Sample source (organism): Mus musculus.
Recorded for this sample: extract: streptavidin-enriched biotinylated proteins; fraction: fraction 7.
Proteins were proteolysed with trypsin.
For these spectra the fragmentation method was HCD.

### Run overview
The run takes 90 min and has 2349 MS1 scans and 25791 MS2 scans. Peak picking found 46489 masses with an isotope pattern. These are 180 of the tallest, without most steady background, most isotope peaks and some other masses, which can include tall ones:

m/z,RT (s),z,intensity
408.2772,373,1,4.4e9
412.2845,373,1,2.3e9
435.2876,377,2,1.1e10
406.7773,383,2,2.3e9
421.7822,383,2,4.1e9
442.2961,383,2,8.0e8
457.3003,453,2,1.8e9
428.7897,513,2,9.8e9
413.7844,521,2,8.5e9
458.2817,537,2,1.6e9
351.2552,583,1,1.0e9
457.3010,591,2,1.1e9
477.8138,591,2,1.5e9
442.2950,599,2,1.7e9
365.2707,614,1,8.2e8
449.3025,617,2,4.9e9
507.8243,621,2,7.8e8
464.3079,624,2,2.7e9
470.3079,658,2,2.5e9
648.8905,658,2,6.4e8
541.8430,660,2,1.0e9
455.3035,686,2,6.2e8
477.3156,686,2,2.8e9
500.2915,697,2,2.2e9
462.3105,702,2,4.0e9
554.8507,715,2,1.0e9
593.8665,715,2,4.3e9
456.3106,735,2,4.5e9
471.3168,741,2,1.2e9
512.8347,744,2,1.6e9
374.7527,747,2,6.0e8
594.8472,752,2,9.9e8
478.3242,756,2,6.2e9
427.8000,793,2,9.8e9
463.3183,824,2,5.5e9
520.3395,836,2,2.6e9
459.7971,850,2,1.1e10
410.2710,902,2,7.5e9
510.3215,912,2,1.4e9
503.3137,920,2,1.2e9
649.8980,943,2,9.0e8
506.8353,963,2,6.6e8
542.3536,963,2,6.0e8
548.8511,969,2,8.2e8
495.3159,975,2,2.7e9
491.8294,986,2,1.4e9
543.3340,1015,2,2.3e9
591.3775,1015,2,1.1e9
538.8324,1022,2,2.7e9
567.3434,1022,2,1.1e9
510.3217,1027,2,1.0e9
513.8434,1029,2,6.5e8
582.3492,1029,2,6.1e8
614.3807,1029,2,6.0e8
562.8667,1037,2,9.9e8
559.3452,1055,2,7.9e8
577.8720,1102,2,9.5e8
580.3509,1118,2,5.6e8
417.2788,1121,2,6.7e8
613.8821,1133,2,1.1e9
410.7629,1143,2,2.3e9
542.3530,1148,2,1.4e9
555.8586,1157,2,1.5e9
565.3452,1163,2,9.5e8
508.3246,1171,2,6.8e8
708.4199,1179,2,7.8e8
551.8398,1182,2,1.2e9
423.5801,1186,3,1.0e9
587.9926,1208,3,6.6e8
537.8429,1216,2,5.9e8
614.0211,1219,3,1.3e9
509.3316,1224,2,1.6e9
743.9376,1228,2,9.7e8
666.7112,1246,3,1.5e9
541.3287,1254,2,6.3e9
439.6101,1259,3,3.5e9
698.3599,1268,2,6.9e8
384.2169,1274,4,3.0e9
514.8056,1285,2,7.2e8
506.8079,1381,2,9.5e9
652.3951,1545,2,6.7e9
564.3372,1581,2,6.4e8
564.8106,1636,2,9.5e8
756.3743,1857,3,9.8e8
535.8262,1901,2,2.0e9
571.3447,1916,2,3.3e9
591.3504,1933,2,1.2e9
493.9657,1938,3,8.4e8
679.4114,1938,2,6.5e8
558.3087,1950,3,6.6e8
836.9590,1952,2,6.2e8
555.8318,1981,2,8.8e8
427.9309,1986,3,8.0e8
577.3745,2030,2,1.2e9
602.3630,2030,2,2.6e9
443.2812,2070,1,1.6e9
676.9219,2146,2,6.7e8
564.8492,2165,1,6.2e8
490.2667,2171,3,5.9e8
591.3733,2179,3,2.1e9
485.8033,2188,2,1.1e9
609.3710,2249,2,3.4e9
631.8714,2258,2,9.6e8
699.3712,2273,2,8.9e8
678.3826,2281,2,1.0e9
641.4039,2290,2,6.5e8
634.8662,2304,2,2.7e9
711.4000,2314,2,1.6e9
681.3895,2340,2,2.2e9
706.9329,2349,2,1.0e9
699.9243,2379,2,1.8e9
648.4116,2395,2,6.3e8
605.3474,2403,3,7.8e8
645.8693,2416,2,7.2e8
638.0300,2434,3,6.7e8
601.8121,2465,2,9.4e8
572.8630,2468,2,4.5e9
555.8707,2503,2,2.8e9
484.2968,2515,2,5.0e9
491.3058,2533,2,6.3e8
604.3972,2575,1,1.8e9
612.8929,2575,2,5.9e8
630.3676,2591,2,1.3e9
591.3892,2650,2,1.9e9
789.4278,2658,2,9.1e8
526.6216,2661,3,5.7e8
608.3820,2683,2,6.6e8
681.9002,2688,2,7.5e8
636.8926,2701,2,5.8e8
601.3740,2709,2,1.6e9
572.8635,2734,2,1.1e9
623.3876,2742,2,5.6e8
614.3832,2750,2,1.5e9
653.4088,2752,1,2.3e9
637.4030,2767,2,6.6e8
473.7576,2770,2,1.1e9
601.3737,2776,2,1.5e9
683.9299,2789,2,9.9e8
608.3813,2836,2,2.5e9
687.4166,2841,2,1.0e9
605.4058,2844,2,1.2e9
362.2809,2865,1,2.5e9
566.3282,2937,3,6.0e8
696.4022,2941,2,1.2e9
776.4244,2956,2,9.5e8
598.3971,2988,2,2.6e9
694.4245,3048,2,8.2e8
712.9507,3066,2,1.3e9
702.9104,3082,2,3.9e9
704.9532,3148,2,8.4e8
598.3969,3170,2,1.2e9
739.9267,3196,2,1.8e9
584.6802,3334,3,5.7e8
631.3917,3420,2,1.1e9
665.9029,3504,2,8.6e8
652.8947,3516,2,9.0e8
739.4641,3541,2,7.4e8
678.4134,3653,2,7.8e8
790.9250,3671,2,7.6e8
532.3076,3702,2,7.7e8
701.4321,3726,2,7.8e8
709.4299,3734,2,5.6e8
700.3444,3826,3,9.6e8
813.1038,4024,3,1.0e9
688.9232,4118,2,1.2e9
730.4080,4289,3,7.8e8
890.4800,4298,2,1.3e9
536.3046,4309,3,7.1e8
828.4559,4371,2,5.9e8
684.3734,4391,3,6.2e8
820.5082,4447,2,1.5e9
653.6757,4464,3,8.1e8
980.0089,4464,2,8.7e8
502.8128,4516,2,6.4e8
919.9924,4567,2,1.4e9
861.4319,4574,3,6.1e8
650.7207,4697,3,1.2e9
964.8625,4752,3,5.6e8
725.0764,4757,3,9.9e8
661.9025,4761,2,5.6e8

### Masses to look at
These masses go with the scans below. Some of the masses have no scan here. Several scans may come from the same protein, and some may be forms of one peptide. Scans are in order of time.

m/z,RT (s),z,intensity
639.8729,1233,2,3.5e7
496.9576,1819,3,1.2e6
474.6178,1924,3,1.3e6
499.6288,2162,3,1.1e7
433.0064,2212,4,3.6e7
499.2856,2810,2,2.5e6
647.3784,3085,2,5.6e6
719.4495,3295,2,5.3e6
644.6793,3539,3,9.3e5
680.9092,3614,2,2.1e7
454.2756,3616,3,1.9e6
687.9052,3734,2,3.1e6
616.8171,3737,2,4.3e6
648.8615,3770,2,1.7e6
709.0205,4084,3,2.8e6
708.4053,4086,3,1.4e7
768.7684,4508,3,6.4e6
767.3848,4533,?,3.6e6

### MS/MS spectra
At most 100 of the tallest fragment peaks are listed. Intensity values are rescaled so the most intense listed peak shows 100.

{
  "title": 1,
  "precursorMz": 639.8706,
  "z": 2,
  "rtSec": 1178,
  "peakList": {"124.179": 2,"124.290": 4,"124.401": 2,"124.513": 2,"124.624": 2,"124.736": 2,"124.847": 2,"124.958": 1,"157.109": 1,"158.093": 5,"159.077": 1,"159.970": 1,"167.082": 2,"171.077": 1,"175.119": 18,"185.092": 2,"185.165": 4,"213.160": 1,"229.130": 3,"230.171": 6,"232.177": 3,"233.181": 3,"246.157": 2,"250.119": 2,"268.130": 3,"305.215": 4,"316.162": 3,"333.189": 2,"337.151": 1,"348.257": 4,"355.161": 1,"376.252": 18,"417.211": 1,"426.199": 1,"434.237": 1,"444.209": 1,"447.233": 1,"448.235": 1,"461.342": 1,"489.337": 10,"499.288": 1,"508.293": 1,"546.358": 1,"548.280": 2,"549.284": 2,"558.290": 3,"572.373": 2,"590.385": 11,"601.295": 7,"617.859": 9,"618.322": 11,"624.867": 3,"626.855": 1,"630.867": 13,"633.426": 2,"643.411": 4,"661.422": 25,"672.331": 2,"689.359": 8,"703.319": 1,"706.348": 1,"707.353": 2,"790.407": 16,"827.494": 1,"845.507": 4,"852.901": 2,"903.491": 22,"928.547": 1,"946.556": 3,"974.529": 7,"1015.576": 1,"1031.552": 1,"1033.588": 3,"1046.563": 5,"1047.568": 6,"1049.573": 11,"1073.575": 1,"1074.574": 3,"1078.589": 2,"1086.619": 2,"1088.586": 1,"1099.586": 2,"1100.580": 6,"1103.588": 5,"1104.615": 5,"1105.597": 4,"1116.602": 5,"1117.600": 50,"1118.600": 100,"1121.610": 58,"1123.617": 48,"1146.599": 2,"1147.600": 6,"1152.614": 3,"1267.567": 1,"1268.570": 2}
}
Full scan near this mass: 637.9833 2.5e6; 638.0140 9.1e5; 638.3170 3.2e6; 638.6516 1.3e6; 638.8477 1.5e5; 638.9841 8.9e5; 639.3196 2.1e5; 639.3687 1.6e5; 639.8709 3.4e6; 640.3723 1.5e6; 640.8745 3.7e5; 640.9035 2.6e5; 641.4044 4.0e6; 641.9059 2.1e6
Matches:
1. (+304.21)-ALTAPSTSAR (confidence 99%)
Protein: Progestin and adipoQ receptor family member 4 (Paqr4, Q9JJE4)
Fragment ions: 157.109 y1-H2O, 158.093 y1-NH3, 175.119 y1, 229.130 y2-NH3, 246.157 y2, 305.215 cleaved tag, 316.162 y3-NH3, 333.189 y3, 348.257 a1, 376.252 b1, 417.211 y4-NH3, 434.237 y4, 444.209 internal PSTSA, 461.342 a2, 489.337 b2, 572.373 b3-H2O, 590.385 b3, 601.295 y6-NH3, 618.322 y6, 630.867 parent-H2O++, 633.426 a4, 643.411 b4-H2O, 661.422 b4, 672.331 y7-NH3, 689.359 y7, 790.407 y8, 827.494 b6-H2O, 845.507 b6, 903.491 y9, 928.547 b7-H2O, 946.556 b7, 1015.576 b8-H2O, 1033.588 b8, 1086.619 b9-H2O, 1104.615 b9

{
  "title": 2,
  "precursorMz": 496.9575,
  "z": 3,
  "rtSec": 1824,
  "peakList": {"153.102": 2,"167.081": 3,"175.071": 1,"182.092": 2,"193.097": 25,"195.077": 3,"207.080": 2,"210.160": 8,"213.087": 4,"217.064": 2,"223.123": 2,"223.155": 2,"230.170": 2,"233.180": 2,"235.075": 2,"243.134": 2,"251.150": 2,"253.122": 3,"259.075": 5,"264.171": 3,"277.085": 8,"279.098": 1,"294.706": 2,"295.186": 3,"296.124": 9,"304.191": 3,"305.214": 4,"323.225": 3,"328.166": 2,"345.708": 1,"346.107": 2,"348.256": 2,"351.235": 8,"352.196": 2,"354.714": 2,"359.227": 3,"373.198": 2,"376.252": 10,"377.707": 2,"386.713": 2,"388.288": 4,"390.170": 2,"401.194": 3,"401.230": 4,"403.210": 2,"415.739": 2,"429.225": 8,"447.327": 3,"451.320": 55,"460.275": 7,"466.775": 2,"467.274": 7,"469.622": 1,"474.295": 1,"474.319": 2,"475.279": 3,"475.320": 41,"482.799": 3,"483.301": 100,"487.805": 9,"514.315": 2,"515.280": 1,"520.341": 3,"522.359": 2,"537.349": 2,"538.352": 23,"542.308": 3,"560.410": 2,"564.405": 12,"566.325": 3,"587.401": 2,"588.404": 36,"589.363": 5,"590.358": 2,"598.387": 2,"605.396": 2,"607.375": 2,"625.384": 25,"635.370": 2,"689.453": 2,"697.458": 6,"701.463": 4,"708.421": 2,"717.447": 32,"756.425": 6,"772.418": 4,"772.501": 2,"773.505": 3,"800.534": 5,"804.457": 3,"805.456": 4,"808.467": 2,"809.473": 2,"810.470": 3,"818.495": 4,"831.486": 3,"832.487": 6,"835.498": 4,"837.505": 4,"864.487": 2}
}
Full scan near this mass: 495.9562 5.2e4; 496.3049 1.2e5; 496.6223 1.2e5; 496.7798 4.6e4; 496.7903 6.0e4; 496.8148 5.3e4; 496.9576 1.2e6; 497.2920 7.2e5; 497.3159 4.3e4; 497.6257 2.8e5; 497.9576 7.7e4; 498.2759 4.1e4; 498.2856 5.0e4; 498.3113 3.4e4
Matches:
1. (+304.21)-AVIEM(+15.99)SSK(+304.21) (confidence 99%)
Protein: Focal adhesion kinase 1 (Ptk2, P34152)
Fragment ions: 304.191 y3-H2O++, 305.214 cleaved tag, 348.256 a1, 354.714 y4-CH4SO++, 376.252 b1, 377.707 y4-H2O++, 386.713 y4++, 390.170 internal IEM(+15.99), 447.327 a2, 451.320 y1, 475.320 b2, 520.341 y2-H2O, 538.352 y2, 560.410 a3, 588.404 b3, 607.375 y3-H2O, 625.384 y3, 689.453 a4, 708.421 y4-CH4SO, 717.447 b4, 772.418 y4, 864.487 b5

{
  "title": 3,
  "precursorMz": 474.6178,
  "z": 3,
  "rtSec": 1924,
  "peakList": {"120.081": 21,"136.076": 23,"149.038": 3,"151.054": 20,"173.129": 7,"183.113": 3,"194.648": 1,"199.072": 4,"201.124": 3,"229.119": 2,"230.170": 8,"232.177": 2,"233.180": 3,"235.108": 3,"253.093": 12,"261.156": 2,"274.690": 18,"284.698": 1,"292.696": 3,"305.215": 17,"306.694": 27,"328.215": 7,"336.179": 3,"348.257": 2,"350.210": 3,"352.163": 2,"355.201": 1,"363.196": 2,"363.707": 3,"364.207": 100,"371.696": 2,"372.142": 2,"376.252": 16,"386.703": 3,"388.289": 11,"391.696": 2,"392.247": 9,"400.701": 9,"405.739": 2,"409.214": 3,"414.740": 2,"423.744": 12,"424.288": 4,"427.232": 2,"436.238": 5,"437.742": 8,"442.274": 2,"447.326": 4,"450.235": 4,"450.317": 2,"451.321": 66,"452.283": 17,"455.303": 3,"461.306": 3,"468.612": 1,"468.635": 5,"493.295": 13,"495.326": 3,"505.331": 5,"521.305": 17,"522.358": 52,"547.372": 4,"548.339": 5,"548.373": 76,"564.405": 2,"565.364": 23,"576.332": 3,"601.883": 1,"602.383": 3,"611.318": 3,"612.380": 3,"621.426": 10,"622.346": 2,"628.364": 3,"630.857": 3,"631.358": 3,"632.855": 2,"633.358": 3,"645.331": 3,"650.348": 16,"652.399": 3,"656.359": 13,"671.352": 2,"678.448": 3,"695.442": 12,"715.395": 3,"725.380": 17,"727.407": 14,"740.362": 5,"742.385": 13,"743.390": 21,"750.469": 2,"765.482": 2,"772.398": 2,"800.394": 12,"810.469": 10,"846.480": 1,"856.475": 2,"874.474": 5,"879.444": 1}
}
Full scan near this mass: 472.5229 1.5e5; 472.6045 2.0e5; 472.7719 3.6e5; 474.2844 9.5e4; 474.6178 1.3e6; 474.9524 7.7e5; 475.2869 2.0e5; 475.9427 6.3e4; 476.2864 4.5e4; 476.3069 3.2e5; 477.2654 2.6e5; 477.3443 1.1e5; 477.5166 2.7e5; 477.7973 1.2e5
Matches:
1. (+304.21)-AVHDFPK(+304.21) (confidence 90%)
Protein: STE20-related kinase adapter protein alpha (Strada, Q3UUJ4)
Fragment ions: 120.081 imm(F), 253.093 internal HD, 274.690 y2++, 305.215 cleaved tag, 306.694 b3++, 348.257 a1, 352.163 internal VHD, 355.201 b4-H2O++, 364.207 b4++, 376.252 b1, 405.739 y4++, 437.742 b5++, 447.326 a2, 451.321 y1, 468.612 parent-H2O+++, 548.373 y2, 612.380 b3, 695.442 y3, 727.407 b4, 810.469 y4, 846.480 a5, 874.474 b5

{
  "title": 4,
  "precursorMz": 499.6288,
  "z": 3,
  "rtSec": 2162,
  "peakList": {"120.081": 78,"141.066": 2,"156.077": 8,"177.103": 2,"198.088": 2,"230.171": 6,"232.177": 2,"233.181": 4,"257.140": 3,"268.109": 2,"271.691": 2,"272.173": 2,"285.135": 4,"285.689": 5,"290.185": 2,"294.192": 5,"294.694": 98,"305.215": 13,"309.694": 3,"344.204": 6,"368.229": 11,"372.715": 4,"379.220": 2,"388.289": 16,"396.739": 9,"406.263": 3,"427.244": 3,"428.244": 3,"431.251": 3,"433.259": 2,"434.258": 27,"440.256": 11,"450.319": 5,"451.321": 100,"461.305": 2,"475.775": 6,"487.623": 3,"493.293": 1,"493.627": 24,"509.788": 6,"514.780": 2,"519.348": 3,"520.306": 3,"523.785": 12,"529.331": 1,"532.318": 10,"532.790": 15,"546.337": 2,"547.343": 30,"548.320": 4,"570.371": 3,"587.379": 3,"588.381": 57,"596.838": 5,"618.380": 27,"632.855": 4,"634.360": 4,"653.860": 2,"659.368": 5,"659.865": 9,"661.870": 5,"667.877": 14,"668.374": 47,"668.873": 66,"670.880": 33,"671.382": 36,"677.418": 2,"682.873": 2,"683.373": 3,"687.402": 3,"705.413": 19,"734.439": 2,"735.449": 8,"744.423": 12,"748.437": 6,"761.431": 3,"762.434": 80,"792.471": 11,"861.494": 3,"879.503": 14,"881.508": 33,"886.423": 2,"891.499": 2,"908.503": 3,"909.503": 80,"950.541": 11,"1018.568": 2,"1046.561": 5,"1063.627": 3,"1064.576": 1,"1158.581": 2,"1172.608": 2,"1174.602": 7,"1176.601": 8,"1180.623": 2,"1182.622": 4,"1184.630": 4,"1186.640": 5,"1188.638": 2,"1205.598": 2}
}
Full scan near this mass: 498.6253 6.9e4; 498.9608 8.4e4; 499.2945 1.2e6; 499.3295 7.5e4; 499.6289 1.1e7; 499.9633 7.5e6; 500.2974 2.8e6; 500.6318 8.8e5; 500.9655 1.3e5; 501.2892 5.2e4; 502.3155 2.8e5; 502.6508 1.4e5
Matches:
1. (+304.21)-EIASGFHK(+304.21) (confidence 99%)
Protein: Membrane-bound acylglycerophosphatidylinositol O-acyltransferase MBOAT7 (Mboat7, Q8CHK3)
Fragment ions: 120.081 imm(F), 257.140 internal FH-CO, 285.135 internal FH, 294.694 y2++, 305.215 cleaved tag, 368.229 y3++, 396.739 y4++, 406.263 a1, 431.251 y5-H2O++, 434.258 b1, 440.256 y5++, 451.321 y1, 475.775 y6++, 493.627 parent-H2O+++, 514.780 b7-H2O++, 519.348 a2, 523.785 b7++, 529.331 b2-H2O, 532.318 y7++, 547.343 b2, 570.371 y2-H2O, 588.381 y2, 618.380 b3, 677.418 a4, 687.402 b4-H2O, 705.413 b4, 734.439 a5, 735.449 y3, 744.423 b5-H2O, 762.434 b5, 792.471 y4, 861.494 y5-H2O, 879.503 y5, 881.508 a6, 891.499 b6-H2O, 909.503 b6, 950.541 y6, 1018.568 a7, 1046.561 b7, 1063.627 y7

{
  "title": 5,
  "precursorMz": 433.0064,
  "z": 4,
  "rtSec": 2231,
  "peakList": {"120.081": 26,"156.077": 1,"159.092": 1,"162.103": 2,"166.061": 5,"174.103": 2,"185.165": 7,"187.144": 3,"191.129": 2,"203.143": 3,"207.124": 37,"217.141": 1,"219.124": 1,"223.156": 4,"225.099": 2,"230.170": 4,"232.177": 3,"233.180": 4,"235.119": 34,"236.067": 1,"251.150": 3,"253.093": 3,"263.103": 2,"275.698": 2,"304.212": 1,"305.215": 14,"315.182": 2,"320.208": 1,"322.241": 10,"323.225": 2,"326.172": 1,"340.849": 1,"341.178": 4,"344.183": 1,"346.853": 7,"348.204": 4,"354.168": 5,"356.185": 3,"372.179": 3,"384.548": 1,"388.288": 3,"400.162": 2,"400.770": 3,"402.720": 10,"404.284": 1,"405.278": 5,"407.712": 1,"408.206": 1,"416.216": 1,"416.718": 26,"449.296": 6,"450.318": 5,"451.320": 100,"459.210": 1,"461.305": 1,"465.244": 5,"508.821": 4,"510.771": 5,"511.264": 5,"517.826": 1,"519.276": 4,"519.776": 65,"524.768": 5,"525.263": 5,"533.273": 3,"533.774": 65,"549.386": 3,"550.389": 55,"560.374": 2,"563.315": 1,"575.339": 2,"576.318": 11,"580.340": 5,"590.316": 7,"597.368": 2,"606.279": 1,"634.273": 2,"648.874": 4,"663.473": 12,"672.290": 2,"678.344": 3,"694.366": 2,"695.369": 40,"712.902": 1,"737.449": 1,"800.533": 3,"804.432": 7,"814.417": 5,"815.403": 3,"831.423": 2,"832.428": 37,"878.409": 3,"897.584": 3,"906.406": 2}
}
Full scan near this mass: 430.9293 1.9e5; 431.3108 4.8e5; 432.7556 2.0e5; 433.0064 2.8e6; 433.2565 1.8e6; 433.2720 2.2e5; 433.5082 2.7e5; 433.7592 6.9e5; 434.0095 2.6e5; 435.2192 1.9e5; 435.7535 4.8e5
Matches:
1. (+304.21)-QFDHPHIVK(+304.21) (confidence 99%)
Protein: Focal adhesion kinase 1 (Ptk2, P34152)
Fragment ions: 120.081 imm(F), 207.124 internal HP-CO, 223.156 internal HI-CO, 225.099 internal DH-CO, 235.119 internal HP, 251.150 internal HI, 253.093 internal DH, 263.103 internal FD, 275.698 y2++, 305.215 cleaved tag, 348.204 internal PHI, 356.185 b6+++, 372.179 internal HPH, 400.162 internal FDH, 400.770 y4++, 405.278 a1, 407.712 b4-H2O++, 408.206 b4-NH3++, 416.718 b4++, 449.296 y5++, 451.320 y1, 465.244 b5++, 517.826 y6++, 524.768 b6-H2O++, 525.263 b6-NH3++, 533.774 b6++, 550.389 y2, 563.315 b2-NH3, 575.339 y7++, 580.340 b2, 590.316 b7++, 648.874 y8++, 663.473 y3, 678.344 b3-NH3, 695.369 b3, 800.533 y4, 804.432 a4, 814.417 b4-H2O, 815.403 b4-NH3, 832.428 b4, 897.584 y5

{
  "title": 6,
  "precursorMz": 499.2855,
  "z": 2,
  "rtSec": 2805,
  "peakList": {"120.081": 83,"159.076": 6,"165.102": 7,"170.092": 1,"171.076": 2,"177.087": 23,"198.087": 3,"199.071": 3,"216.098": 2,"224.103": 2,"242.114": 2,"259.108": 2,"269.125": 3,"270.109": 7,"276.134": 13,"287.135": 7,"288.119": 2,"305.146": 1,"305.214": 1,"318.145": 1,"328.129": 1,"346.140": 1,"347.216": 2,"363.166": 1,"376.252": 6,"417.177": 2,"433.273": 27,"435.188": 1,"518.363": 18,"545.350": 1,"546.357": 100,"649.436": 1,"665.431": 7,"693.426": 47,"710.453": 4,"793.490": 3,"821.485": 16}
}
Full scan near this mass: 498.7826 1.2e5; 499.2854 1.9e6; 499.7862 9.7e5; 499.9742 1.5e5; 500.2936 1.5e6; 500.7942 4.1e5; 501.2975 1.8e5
Matches:
1. (+304.21)-AGIFQSA (confidence 95%)
Protein: Cytochrome c oxidase subunit 6C (Cox6c, Q9CPQ1)
Fragment ions: 120.081 imm(F), 159.076 y2-H2O, 177.087 y2, 198.087 internal QS-H2O, 216.098 internal QS, 276.134 internal FQ, 287.135 y3-H2O, 288.119 y3-NH3, 305.146 y3, 305.214 cleaved tag, 363.166 internal FQS, 376.252 b1, 433.273 b2, 435.188 y4-NH3, 518.363 a3, 546.357 b3, 665.431 a4, 693.426 b4, 793.490 a5, 821.485 b5

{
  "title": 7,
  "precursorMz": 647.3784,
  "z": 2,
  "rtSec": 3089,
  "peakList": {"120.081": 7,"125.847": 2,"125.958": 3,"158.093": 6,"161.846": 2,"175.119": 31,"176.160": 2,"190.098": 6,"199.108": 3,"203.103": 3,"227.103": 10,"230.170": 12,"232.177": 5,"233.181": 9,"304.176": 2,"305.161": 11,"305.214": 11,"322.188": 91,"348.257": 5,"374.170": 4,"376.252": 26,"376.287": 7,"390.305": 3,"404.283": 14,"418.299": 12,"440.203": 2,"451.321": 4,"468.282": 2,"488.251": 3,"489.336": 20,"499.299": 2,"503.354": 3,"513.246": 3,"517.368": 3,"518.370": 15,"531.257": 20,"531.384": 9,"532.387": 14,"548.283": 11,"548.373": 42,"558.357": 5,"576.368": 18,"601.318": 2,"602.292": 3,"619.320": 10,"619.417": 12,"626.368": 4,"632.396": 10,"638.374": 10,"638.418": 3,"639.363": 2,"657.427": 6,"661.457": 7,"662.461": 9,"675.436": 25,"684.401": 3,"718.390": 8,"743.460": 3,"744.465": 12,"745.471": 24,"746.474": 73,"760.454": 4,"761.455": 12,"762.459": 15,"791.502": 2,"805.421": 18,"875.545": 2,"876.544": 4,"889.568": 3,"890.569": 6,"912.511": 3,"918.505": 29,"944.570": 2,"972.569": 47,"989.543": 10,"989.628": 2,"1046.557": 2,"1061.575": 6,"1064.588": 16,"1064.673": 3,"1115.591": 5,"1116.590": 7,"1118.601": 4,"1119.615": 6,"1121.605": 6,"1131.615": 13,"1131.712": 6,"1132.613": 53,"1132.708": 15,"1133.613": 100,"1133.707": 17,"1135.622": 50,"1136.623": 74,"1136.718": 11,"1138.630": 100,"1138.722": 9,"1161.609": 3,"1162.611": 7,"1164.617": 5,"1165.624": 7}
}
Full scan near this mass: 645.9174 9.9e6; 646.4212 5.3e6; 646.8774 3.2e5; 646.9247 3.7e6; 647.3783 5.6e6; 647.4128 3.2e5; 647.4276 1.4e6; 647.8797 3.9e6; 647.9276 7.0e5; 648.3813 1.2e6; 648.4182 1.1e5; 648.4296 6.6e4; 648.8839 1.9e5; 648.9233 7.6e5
Matches:
1. (+304.21)-ALSVAPEFR (confidence 99%)
Protein: N-alpha-acetyltransferase 20 (Naa20, P61600)
Fragment ions: 120.081 imm(F), 158.093 y1-NH3, 175.119 y1, 304.176 y2-H2O, 305.161 y2-NH3, 305.214 cleaved tag, 322.188 y2, 348.257 a1, 374.170 internal PEF, 376.252 b1, 489.336 b2, 531.257 y4-NH3, 548.283 y4, 548.373 a3, 558.357 b3-H2O, 576.368 b3, 602.292 y5-NH3, 619.320 y5, 638.374 parent-H2O++, 657.427 b4-H2O, 675.436 b4, 718.390 y6, 746.474 b5, 805.421 y7, 918.505 y8, 944.570 a7, 972.569 b7

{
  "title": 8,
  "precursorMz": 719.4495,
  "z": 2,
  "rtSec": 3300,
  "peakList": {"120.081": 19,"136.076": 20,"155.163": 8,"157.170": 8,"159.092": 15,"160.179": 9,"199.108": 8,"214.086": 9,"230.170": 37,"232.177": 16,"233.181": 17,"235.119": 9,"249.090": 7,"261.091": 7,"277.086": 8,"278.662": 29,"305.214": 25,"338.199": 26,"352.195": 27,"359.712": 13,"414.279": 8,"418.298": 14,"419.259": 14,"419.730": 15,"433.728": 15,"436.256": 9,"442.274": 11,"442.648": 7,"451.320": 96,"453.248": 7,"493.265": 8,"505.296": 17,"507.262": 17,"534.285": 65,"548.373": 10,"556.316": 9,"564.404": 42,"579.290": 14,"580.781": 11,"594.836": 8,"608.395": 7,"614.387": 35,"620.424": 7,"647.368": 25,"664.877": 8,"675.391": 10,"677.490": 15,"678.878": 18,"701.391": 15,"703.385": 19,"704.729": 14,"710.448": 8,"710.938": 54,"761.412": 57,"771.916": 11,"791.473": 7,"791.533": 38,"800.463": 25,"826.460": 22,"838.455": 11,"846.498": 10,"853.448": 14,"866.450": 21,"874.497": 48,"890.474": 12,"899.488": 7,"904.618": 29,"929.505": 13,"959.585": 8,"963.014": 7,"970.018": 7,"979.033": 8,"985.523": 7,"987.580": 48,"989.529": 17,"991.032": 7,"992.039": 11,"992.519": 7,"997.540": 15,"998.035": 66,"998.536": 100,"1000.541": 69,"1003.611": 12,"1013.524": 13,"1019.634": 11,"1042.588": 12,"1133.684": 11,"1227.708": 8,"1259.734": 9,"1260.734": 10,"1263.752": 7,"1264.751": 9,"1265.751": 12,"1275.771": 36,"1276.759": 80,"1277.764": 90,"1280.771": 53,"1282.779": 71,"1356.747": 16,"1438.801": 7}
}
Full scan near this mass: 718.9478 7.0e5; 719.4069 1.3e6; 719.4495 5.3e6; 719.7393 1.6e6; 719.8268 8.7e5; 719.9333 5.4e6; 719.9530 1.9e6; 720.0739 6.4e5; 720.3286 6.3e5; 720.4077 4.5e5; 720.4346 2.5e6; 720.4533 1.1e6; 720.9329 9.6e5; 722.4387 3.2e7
Matches:
1. (+304.21)-NDINLLK(+304.21) (confidence 99%)
Protein: Golgi apparatus protein 1 (Glg1, Q61543)
Fragment ions: 305.214 cleaved tag, 419.259 b1, 451.320 y1, 534.285 b2, 564.404 y2, 647.368 b3, 677.490 y3, 710.448 parent-H2O++, 710.938 parent-NH3++, 761.412 b4, 791.533 y4, 846.498 a5, 874.497 b5, 904.618 y5, 959.585 a6, 987.580 b6

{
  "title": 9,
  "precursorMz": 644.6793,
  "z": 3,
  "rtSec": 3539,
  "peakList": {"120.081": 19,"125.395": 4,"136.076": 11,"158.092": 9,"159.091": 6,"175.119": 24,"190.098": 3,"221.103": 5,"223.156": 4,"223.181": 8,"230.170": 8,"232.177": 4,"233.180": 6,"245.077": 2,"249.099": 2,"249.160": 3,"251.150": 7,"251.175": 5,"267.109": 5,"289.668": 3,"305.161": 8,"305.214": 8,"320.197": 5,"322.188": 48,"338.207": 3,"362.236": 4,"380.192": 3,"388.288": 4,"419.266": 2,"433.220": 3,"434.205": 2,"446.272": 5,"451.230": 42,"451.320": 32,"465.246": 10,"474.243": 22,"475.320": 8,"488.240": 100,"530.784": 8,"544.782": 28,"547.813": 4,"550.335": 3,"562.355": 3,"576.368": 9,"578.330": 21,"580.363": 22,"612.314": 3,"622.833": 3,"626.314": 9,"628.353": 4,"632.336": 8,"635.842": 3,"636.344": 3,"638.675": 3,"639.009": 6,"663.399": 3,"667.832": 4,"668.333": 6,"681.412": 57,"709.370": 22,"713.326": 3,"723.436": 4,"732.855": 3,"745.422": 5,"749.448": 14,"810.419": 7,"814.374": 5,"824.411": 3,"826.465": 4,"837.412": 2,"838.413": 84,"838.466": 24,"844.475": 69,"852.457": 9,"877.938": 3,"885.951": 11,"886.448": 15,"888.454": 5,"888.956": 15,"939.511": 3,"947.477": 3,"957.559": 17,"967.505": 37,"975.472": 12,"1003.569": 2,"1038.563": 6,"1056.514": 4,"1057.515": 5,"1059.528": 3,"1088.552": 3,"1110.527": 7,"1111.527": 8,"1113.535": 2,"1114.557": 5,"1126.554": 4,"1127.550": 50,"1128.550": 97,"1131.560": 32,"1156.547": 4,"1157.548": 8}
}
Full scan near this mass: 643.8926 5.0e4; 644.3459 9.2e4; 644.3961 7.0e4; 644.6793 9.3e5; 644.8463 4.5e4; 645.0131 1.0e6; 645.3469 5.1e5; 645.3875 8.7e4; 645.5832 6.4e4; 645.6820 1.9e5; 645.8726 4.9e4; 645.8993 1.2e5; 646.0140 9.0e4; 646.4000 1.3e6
Matches:
1. (+304.21)-C(+57.02)LMEHLYTEK(+304.21) (confidence 99%)
Protein: Golgi apparatus protein 1 (Glg1, Q61543)
Fragment ions: 136.076 imm(Y), 223.156 internal HL-CO, 249.099 internal EH-H2O, 251.150 internal HL, 267.109 internal EH, 305.214 cleaved tag, 380.192 internal EHL, 451.320 y1, 465.246 b1, 488.240 b5++, 544.782 b6++, 547.813 y6++, 550.335 a2, 562.355 y2-H2O, 578.330 b2, 580.363 y2, 626.314 b7++, 638.675 parent-H2O+++, 639.009 parent-NH3+++, 663.399 y3-H2O, 667.832 b8-H2O++, 668.333 b8-H2O++ iso1, 681.412 y3, 709.370 b3, 810.419 a4, 826.465 y4-H2O, 838.413 b4, 844.475 y4, 947.477 a5, 957.559 y5, 975.472 b5, 1088.552 b6

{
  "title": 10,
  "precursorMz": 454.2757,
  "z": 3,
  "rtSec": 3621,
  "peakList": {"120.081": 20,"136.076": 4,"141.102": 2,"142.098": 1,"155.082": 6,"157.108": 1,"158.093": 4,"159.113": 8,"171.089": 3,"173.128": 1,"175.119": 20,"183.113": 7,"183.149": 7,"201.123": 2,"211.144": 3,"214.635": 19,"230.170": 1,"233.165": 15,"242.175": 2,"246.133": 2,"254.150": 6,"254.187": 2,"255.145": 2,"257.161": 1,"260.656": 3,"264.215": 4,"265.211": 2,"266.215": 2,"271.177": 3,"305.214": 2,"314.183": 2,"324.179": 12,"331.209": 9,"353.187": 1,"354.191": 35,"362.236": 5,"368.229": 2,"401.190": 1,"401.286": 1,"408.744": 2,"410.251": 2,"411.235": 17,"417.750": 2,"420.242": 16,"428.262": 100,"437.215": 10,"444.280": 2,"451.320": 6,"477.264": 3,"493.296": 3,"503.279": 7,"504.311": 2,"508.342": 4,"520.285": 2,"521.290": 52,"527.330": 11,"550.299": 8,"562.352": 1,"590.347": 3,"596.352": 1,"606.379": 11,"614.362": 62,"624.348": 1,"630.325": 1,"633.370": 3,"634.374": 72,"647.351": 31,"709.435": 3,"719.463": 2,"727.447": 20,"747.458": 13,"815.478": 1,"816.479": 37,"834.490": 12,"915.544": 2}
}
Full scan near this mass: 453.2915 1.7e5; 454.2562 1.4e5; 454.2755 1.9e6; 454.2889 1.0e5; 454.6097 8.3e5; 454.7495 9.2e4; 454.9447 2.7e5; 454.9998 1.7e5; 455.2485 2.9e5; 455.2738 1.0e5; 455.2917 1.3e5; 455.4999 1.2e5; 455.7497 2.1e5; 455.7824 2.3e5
Matches:
1. (+304.21)-DTLLSVPGVR (confidence 99%)
Protein: Probable proton-coupled zinc antiporter SLC30A3 (Slc30a3, P97441)
Fragment ions: 155.082 internal PG, 157.108 y1-H2O, 158.093 y1-NH3, 173.128 internal LS-CO, 175.119 y1, 183.113 internal LS-H2O, 201.123 internal LS, 214.635 y4++, 254.150 internal VPG, 257.161 y2-NH3, 305.214 cleaved tag, 314.183 y3-NH3, 331.209 y3, 410.251 y4-H2O, 411.235 y4-NH3, 420.242 b1, 428.262 y4, 493.296 a2, 503.279 b2-H2O, 521.290 b2, 527.330 y5, 596.352 y6-H2O, 606.379 a3, 614.362 y6, 634.374 b3, 709.435 y7-H2O, 719.463 a4, 727.447 y7, 747.458 b4, 816.479 b5-H2O, 834.490 b5, 915.544 b6-H2O

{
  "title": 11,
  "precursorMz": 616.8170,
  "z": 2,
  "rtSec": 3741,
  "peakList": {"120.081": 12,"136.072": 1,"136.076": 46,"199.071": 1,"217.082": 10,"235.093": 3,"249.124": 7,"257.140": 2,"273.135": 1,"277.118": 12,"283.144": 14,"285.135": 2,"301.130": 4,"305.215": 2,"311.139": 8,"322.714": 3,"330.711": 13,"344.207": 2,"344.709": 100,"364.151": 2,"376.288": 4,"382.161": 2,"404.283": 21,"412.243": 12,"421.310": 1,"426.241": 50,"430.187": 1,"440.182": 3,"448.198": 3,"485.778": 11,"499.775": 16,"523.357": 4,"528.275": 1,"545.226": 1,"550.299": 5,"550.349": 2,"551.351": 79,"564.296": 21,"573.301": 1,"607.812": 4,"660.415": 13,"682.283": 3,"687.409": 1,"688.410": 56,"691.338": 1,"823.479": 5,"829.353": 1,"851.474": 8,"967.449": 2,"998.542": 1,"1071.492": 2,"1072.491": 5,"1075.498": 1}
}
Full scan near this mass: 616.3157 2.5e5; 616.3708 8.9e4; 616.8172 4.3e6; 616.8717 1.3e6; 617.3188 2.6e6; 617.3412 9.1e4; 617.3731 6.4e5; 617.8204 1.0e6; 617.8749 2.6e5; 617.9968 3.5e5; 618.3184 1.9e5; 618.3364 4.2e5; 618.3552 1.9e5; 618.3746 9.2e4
Matches:
1. (+304.21)-VFHYFES (confidence 99%)
Protein: Focal adhesion kinase 1 (Ptk2, P34152)
Fragment ions: 120.081 imm(F), 136.076 imm(Y), 217.082 y2-H2O, 235.093 y2, 249.124 internal FE-CO, 257.140 internal FH-CO, 273.135 internal HY-CO, 277.118 internal FE, 283.144 internal YF-CO, 285.135 internal FH, 301.130 internal HY, 305.215 cleaved tag, 311.139 internal YF, 364.151 y3-H2O, 376.288 a1, 382.161 y3, 404.283 b1, 426.241 b4++, 440.182 internal YFE, 448.198 internal FHY, 499.775 b5++, 523.357 a2, 545.226 y4, 551.351 b2, 564.296 b6++, 607.812 parent-H2O++, 660.415 a3, 682.283 y5, 688.410 b3, 823.479 a4, 829.353 y6, 851.474 b4, 998.542 b5

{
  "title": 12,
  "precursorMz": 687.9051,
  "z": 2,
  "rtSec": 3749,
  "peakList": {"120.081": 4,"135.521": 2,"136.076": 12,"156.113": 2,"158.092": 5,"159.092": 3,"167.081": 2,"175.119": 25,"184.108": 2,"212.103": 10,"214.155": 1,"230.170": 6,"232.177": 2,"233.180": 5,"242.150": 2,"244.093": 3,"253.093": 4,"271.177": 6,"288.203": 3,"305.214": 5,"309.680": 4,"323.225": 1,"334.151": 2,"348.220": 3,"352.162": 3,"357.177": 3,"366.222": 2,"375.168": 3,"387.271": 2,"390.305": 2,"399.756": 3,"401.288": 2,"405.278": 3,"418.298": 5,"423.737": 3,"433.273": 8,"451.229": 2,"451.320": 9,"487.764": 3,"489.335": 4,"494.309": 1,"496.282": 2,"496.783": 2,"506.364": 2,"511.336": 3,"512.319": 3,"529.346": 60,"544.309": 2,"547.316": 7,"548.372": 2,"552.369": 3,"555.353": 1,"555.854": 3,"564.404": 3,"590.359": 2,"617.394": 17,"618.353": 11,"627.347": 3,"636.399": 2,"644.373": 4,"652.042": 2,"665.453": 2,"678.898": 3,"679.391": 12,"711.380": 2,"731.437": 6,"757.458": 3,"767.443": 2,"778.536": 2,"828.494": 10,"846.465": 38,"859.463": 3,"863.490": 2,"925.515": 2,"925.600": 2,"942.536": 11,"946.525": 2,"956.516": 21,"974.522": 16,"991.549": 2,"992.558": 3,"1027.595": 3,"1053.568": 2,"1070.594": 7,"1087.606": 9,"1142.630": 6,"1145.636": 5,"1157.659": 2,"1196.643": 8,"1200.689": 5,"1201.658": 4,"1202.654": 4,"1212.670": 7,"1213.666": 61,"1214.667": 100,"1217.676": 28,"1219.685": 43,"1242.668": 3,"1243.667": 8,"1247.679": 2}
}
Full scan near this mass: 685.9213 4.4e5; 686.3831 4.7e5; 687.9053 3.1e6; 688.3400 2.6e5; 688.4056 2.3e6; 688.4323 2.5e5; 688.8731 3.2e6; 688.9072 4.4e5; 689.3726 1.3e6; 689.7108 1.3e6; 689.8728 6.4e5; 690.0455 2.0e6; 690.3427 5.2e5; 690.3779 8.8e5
Matches:
1. (+304.21)-QNALDQLLR (confidence 99%)
Protein: E3 ubiquitin-protein ligase RNF31 (Rnf31, Q924T7)
Fragment ions: 158.092 y1-NH3, 175.119 y1, 271.177 y2-NH3, 288.203 y2, 305.214 cleaved tag, 357.177 internal LDQ, 401.288 y3, 405.278 a1, 433.273 b1, 511.336 y4-H2O, 512.319 y4-NH3, 529.346 y4, 547.316 b2, 590.359 a3, 618.353 b3, 627.347 y5-NH3, 644.373 y5, 678.898 parent-H2O++, 679.391 parent-NH3++, 731.437 b4, 757.458 y6, 828.494 y7, 846.465 b5, 925.515 y8-NH3, 942.536 y8, 946.525 a6, 956.516 b6-H2O, 974.522 b6, 1087.606 b7, 1200.689 b8
Probably mixed in: (+304.21)-IAQPNYIPTQQDVLR (3+, m/z 687.39): 387.271 y3, 489.335 b2, 617.394 b3, 859.463 y7, 991.549 b6

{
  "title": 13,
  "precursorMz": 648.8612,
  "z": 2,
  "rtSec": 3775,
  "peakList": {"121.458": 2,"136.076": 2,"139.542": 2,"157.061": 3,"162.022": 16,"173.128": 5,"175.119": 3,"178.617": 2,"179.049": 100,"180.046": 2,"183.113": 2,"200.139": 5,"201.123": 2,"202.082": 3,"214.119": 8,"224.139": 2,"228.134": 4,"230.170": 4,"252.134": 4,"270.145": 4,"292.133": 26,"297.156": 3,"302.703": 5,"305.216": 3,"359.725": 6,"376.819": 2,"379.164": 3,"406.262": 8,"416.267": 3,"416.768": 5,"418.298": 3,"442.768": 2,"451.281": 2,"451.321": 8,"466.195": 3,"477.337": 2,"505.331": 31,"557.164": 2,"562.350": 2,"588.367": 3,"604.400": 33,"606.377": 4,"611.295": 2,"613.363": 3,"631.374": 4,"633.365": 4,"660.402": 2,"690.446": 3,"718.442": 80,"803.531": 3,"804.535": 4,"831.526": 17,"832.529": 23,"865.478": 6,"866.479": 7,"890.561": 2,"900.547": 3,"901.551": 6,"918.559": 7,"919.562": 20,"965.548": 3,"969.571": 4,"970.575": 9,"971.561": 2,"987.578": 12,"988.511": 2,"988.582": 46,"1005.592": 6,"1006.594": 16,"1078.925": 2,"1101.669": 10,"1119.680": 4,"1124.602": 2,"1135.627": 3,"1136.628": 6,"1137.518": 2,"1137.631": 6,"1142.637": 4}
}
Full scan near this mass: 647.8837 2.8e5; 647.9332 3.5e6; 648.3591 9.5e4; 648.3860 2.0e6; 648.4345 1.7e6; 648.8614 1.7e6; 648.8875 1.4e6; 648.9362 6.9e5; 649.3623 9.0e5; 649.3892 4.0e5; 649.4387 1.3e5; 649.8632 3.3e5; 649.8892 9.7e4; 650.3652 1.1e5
Matches:
1. (+304.21)-TVVNISSLC(+57.02) (confidence 99%)
Protein: Sepiapterin reductase (Spr, Q64105)
Fragment ions: 173.128 internal IS-CO, 179.049 y1, 183.113 internal IS-H2O, 200.139 internal NI-CO, 201.123 internal IS, 214.119 internal VN, 228.134 internal NI, 292.133 y2, 305.216 cleaved tag, 379.164 y3, 406.262 b1, 466.195 y4, 477.337 a2, 505.331 b2, 604.400 b3, 690.446 a4, 718.442 b4, 803.531 a5, 831.526 b5, 890.561 a6, 900.547 b6-H2O, 918.559 b6, 987.578 b7-H2O, 1005.592 b7

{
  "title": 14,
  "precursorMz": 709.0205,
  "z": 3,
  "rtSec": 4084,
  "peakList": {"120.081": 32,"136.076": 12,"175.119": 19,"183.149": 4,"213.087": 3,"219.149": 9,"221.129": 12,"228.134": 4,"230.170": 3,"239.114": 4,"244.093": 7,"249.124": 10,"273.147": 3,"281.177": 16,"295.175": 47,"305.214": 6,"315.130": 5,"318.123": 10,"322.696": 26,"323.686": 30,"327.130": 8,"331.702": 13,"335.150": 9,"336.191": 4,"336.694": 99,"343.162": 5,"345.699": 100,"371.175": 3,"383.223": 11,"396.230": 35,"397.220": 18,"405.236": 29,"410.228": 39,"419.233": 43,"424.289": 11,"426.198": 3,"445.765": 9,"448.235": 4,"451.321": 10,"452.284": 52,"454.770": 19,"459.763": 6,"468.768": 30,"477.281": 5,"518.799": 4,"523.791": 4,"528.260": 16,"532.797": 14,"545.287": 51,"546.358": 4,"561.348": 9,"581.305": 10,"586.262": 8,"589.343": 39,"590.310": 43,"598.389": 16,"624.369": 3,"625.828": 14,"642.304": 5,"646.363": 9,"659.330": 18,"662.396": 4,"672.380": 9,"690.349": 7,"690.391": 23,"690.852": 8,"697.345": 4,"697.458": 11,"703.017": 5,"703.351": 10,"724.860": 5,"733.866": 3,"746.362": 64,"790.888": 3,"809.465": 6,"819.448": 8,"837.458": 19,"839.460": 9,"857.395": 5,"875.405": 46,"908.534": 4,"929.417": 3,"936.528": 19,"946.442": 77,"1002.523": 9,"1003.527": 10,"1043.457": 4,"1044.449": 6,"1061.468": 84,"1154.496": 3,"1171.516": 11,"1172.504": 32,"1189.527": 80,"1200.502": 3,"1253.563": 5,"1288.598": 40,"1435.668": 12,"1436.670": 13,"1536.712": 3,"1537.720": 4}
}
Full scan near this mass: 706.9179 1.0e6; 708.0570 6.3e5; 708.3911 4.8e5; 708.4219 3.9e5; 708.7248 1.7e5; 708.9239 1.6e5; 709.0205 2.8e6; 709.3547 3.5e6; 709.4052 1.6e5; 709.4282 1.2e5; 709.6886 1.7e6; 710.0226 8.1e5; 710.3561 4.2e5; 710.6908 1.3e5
Matches:
1. (+304.21)-FHTFVQDAESNPLC(+57.02)R (confidence 99%)
Protein: Rho guanine nucleotide exchange factor 12 (Arhgef12, Q8R4H2)
Fragment ions: 120.081 imm(F), 175.119 y1, 221.129 internal TF-CO, 228.134 internal VQ, 239.114 internal HT, 244.093 internal QD, 249.124 internal TF, 273.147 y4++, 295.175 b2++, 305.214 cleaved tag, 315.130 internal QDA, 318.123 y2-NH3, 335.150 y2, 336.694 b3-H2O++, 343.162 internal VQD, 345.699 b3++, 371.175 internal PLC(+57.02), 410.228 b4-H2O++, 419.233 b4++, 424.289 a1, 448.235 y3, 452.284 b1, 459.763 b5-H2O++, 468.768 b5++, 523.791 b6-H2O++, 528.260 y4-NH3, 532.797 b6++, 545.287 y4, 561.348 a2, 581.305 b7-H2O++, 586.262 y10-H2O++, 589.343 b2, 590.310 b7++, 625.828 b8++, 642.304 y5-NH3, 659.330 y5, 662.396 a3, 672.380 b3-H2O, 690.349 b9++, 690.391 b3, 690.852 b9++ iso1, 703.017 parent-H2O+++, 703.351 parent-NH3+++, 724.860 b10-H2O++, 733.866 b10++, 746.362 y6, 790.888 b11++, 809.465 a4, 819.448 b4-H2O, 837.458 b4, 857.395 y7-H2O, 875.405 y7, 908.534 a5, 929.417 y8-NH3, 936.528 b5, 946.442 y8, 1043.457 y9-H2O, 1044.449 y9-NH3, 1061.468 y9, 1171.516 y10-H2O, 1172.504 y10-NH3, 1189.527 y10, 1288.598 y11, 1435.668 y12, 1436.670 y12 iso1, 1536.712 y13, 1537.720 y13 iso1

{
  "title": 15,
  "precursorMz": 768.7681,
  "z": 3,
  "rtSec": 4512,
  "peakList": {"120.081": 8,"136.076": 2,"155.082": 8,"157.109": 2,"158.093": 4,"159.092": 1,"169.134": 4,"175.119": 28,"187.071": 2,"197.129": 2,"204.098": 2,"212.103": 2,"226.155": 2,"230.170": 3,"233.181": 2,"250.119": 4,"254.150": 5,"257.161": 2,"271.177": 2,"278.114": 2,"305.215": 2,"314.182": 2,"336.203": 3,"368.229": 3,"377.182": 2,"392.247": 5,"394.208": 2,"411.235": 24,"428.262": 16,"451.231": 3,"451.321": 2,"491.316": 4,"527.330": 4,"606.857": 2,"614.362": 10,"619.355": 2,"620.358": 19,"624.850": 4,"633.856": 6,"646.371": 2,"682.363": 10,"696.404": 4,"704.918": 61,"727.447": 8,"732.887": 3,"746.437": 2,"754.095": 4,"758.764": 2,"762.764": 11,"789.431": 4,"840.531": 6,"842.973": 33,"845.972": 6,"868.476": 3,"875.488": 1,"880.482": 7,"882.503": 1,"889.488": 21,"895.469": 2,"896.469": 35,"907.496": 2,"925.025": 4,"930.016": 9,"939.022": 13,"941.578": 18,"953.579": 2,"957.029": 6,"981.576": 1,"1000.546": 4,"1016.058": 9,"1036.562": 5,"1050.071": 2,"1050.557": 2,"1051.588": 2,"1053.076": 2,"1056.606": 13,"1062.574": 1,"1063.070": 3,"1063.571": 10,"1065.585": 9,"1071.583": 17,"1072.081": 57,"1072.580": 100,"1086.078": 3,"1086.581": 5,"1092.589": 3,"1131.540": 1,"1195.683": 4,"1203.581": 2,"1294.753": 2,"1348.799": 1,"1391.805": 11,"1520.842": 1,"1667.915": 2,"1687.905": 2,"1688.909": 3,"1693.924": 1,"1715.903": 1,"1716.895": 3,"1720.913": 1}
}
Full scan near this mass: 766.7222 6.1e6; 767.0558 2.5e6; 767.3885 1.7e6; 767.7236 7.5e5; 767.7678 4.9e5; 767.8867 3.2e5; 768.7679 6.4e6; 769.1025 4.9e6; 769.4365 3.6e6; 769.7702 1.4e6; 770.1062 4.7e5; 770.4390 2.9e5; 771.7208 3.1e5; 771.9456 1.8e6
Relative to scan 10, this peptide measures about 943.48 Da heavier. Shared peaks include that scan's y1, y4, y5, y6 and y7.
Matches:
1. (+304.21)-SVEFEPVRDTLLSVPGVR (confidence 99%)
Protein: Probable proton-coupled zinc antiporter SLC30A3 (Slc30a3, P97441)
Fragment ions: 120.081 imm(F), 155.082 internal PG, 157.109 y1-H2O, 158.093 y1-NH3, 169.134 internal PV-CO, 175.119 y1, 197.129 internal PV, 254.150 internal VPG, 257.161 y2-NH3, 305.215 cleaved tag, 314.182 y3-NH3, 392.247 b1, 411.235 y4-NH3, 428.262 y4, 491.316 b2, 527.330 y5, 606.857 y11++, 614.362 y6, 620.358 b3, 624.850 b8++, 682.363 b9++, 696.404 y13-NH3++, 704.918 y13++, 727.447 y7, 732.887 b10++, 762.764 parent-H2O+++, 789.431 b11++, 840.531 y8, 842.973 y15++, 845.972 b12++, 868.476 a5, 880.482 b13-H2O++, 889.488 b13++, 896.469 b5, 907.496 y16++, 930.016 b14-H2O++, 939.022 b14++, 941.578 y9, 957.029 y17++, 1016.058 b16++, 1056.606 y10, 1065.585 b17++, 1092.589 b7, 1195.683 y11-NH3, 1294.753 y12-NH3, 1391.805 y13-NH3, 1520.842 y14-NH3, 1667.915 y15-NH3

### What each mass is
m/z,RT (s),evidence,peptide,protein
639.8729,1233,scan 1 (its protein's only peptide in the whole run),(+304.21)-ALTAPSTSAR,Paqr4 (rests on one peptide)
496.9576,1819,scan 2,(+304.21)-AVIEM(+15.99)SSK(+304.21),Ptk2
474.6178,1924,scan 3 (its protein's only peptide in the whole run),(+304.21)-AVHDFPK(+304.21),Strada (rests on one peptide)
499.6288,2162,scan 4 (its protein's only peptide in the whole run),(+304.21)-EIASGFHK(+304.21),Mboat7 (rests on one peptide)
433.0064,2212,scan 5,(+304.21)-QFDHPHIVK(+304.21),Ptk2
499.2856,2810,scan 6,(+304.21)-AGIFQSA,Cox6c
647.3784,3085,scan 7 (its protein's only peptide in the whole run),(+304.21)-ALSVAPEFR,Naa20 (rests on one peptide)
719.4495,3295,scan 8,(+304.21)-NDINLLK(+304.21),Glg1
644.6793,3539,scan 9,(+304.21)-C(+57.02)LMEHLYTEK(+304.21),Glg1
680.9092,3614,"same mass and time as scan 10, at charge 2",(+304.21)-DTLLSVPGVR,Slc30a3
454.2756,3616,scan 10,(+304.21)-DTLLSVPGVR,Slc30a3
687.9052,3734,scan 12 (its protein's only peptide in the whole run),(+304.21)-QNALDQLLR,Rnf31 (rests on one peptide)
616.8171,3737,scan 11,(+304.21)-VFHYFES,Ptk2
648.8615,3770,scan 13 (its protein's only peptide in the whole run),(+304.21)-TVVNISSLC(+57.02),Spr (rests on one peptide)
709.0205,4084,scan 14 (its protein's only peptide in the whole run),(+304.21)-FHTFVQDAESNPLC(+57.02)R,Arhgef12 (rests on one peptide)
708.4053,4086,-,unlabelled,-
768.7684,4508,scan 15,(+304.21)-SVEFEPVRDTLLSVPGVR,Slc30a3
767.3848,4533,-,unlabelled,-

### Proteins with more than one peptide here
- Scans 2, 5 and 11: 3 peptides of Focal adhesion kinase 1 (Ptk2, P34152). These scans cover residues 39-45, 477-485 and 934-941 of its 1052 residues.
- Scans 8 and 9: 2 peptides of Golgi apparatus protein 1 (Glg1, Q61543). These scans cover residues 239-245 and 524-533 of its 1175 residues.
- Scans 10 and 15: 2 peptides of Probable proton-coupled zinc antiporter SLC30A3 (Slc30a3, P97441). These scans cover residues 299-316 of its 388 residues.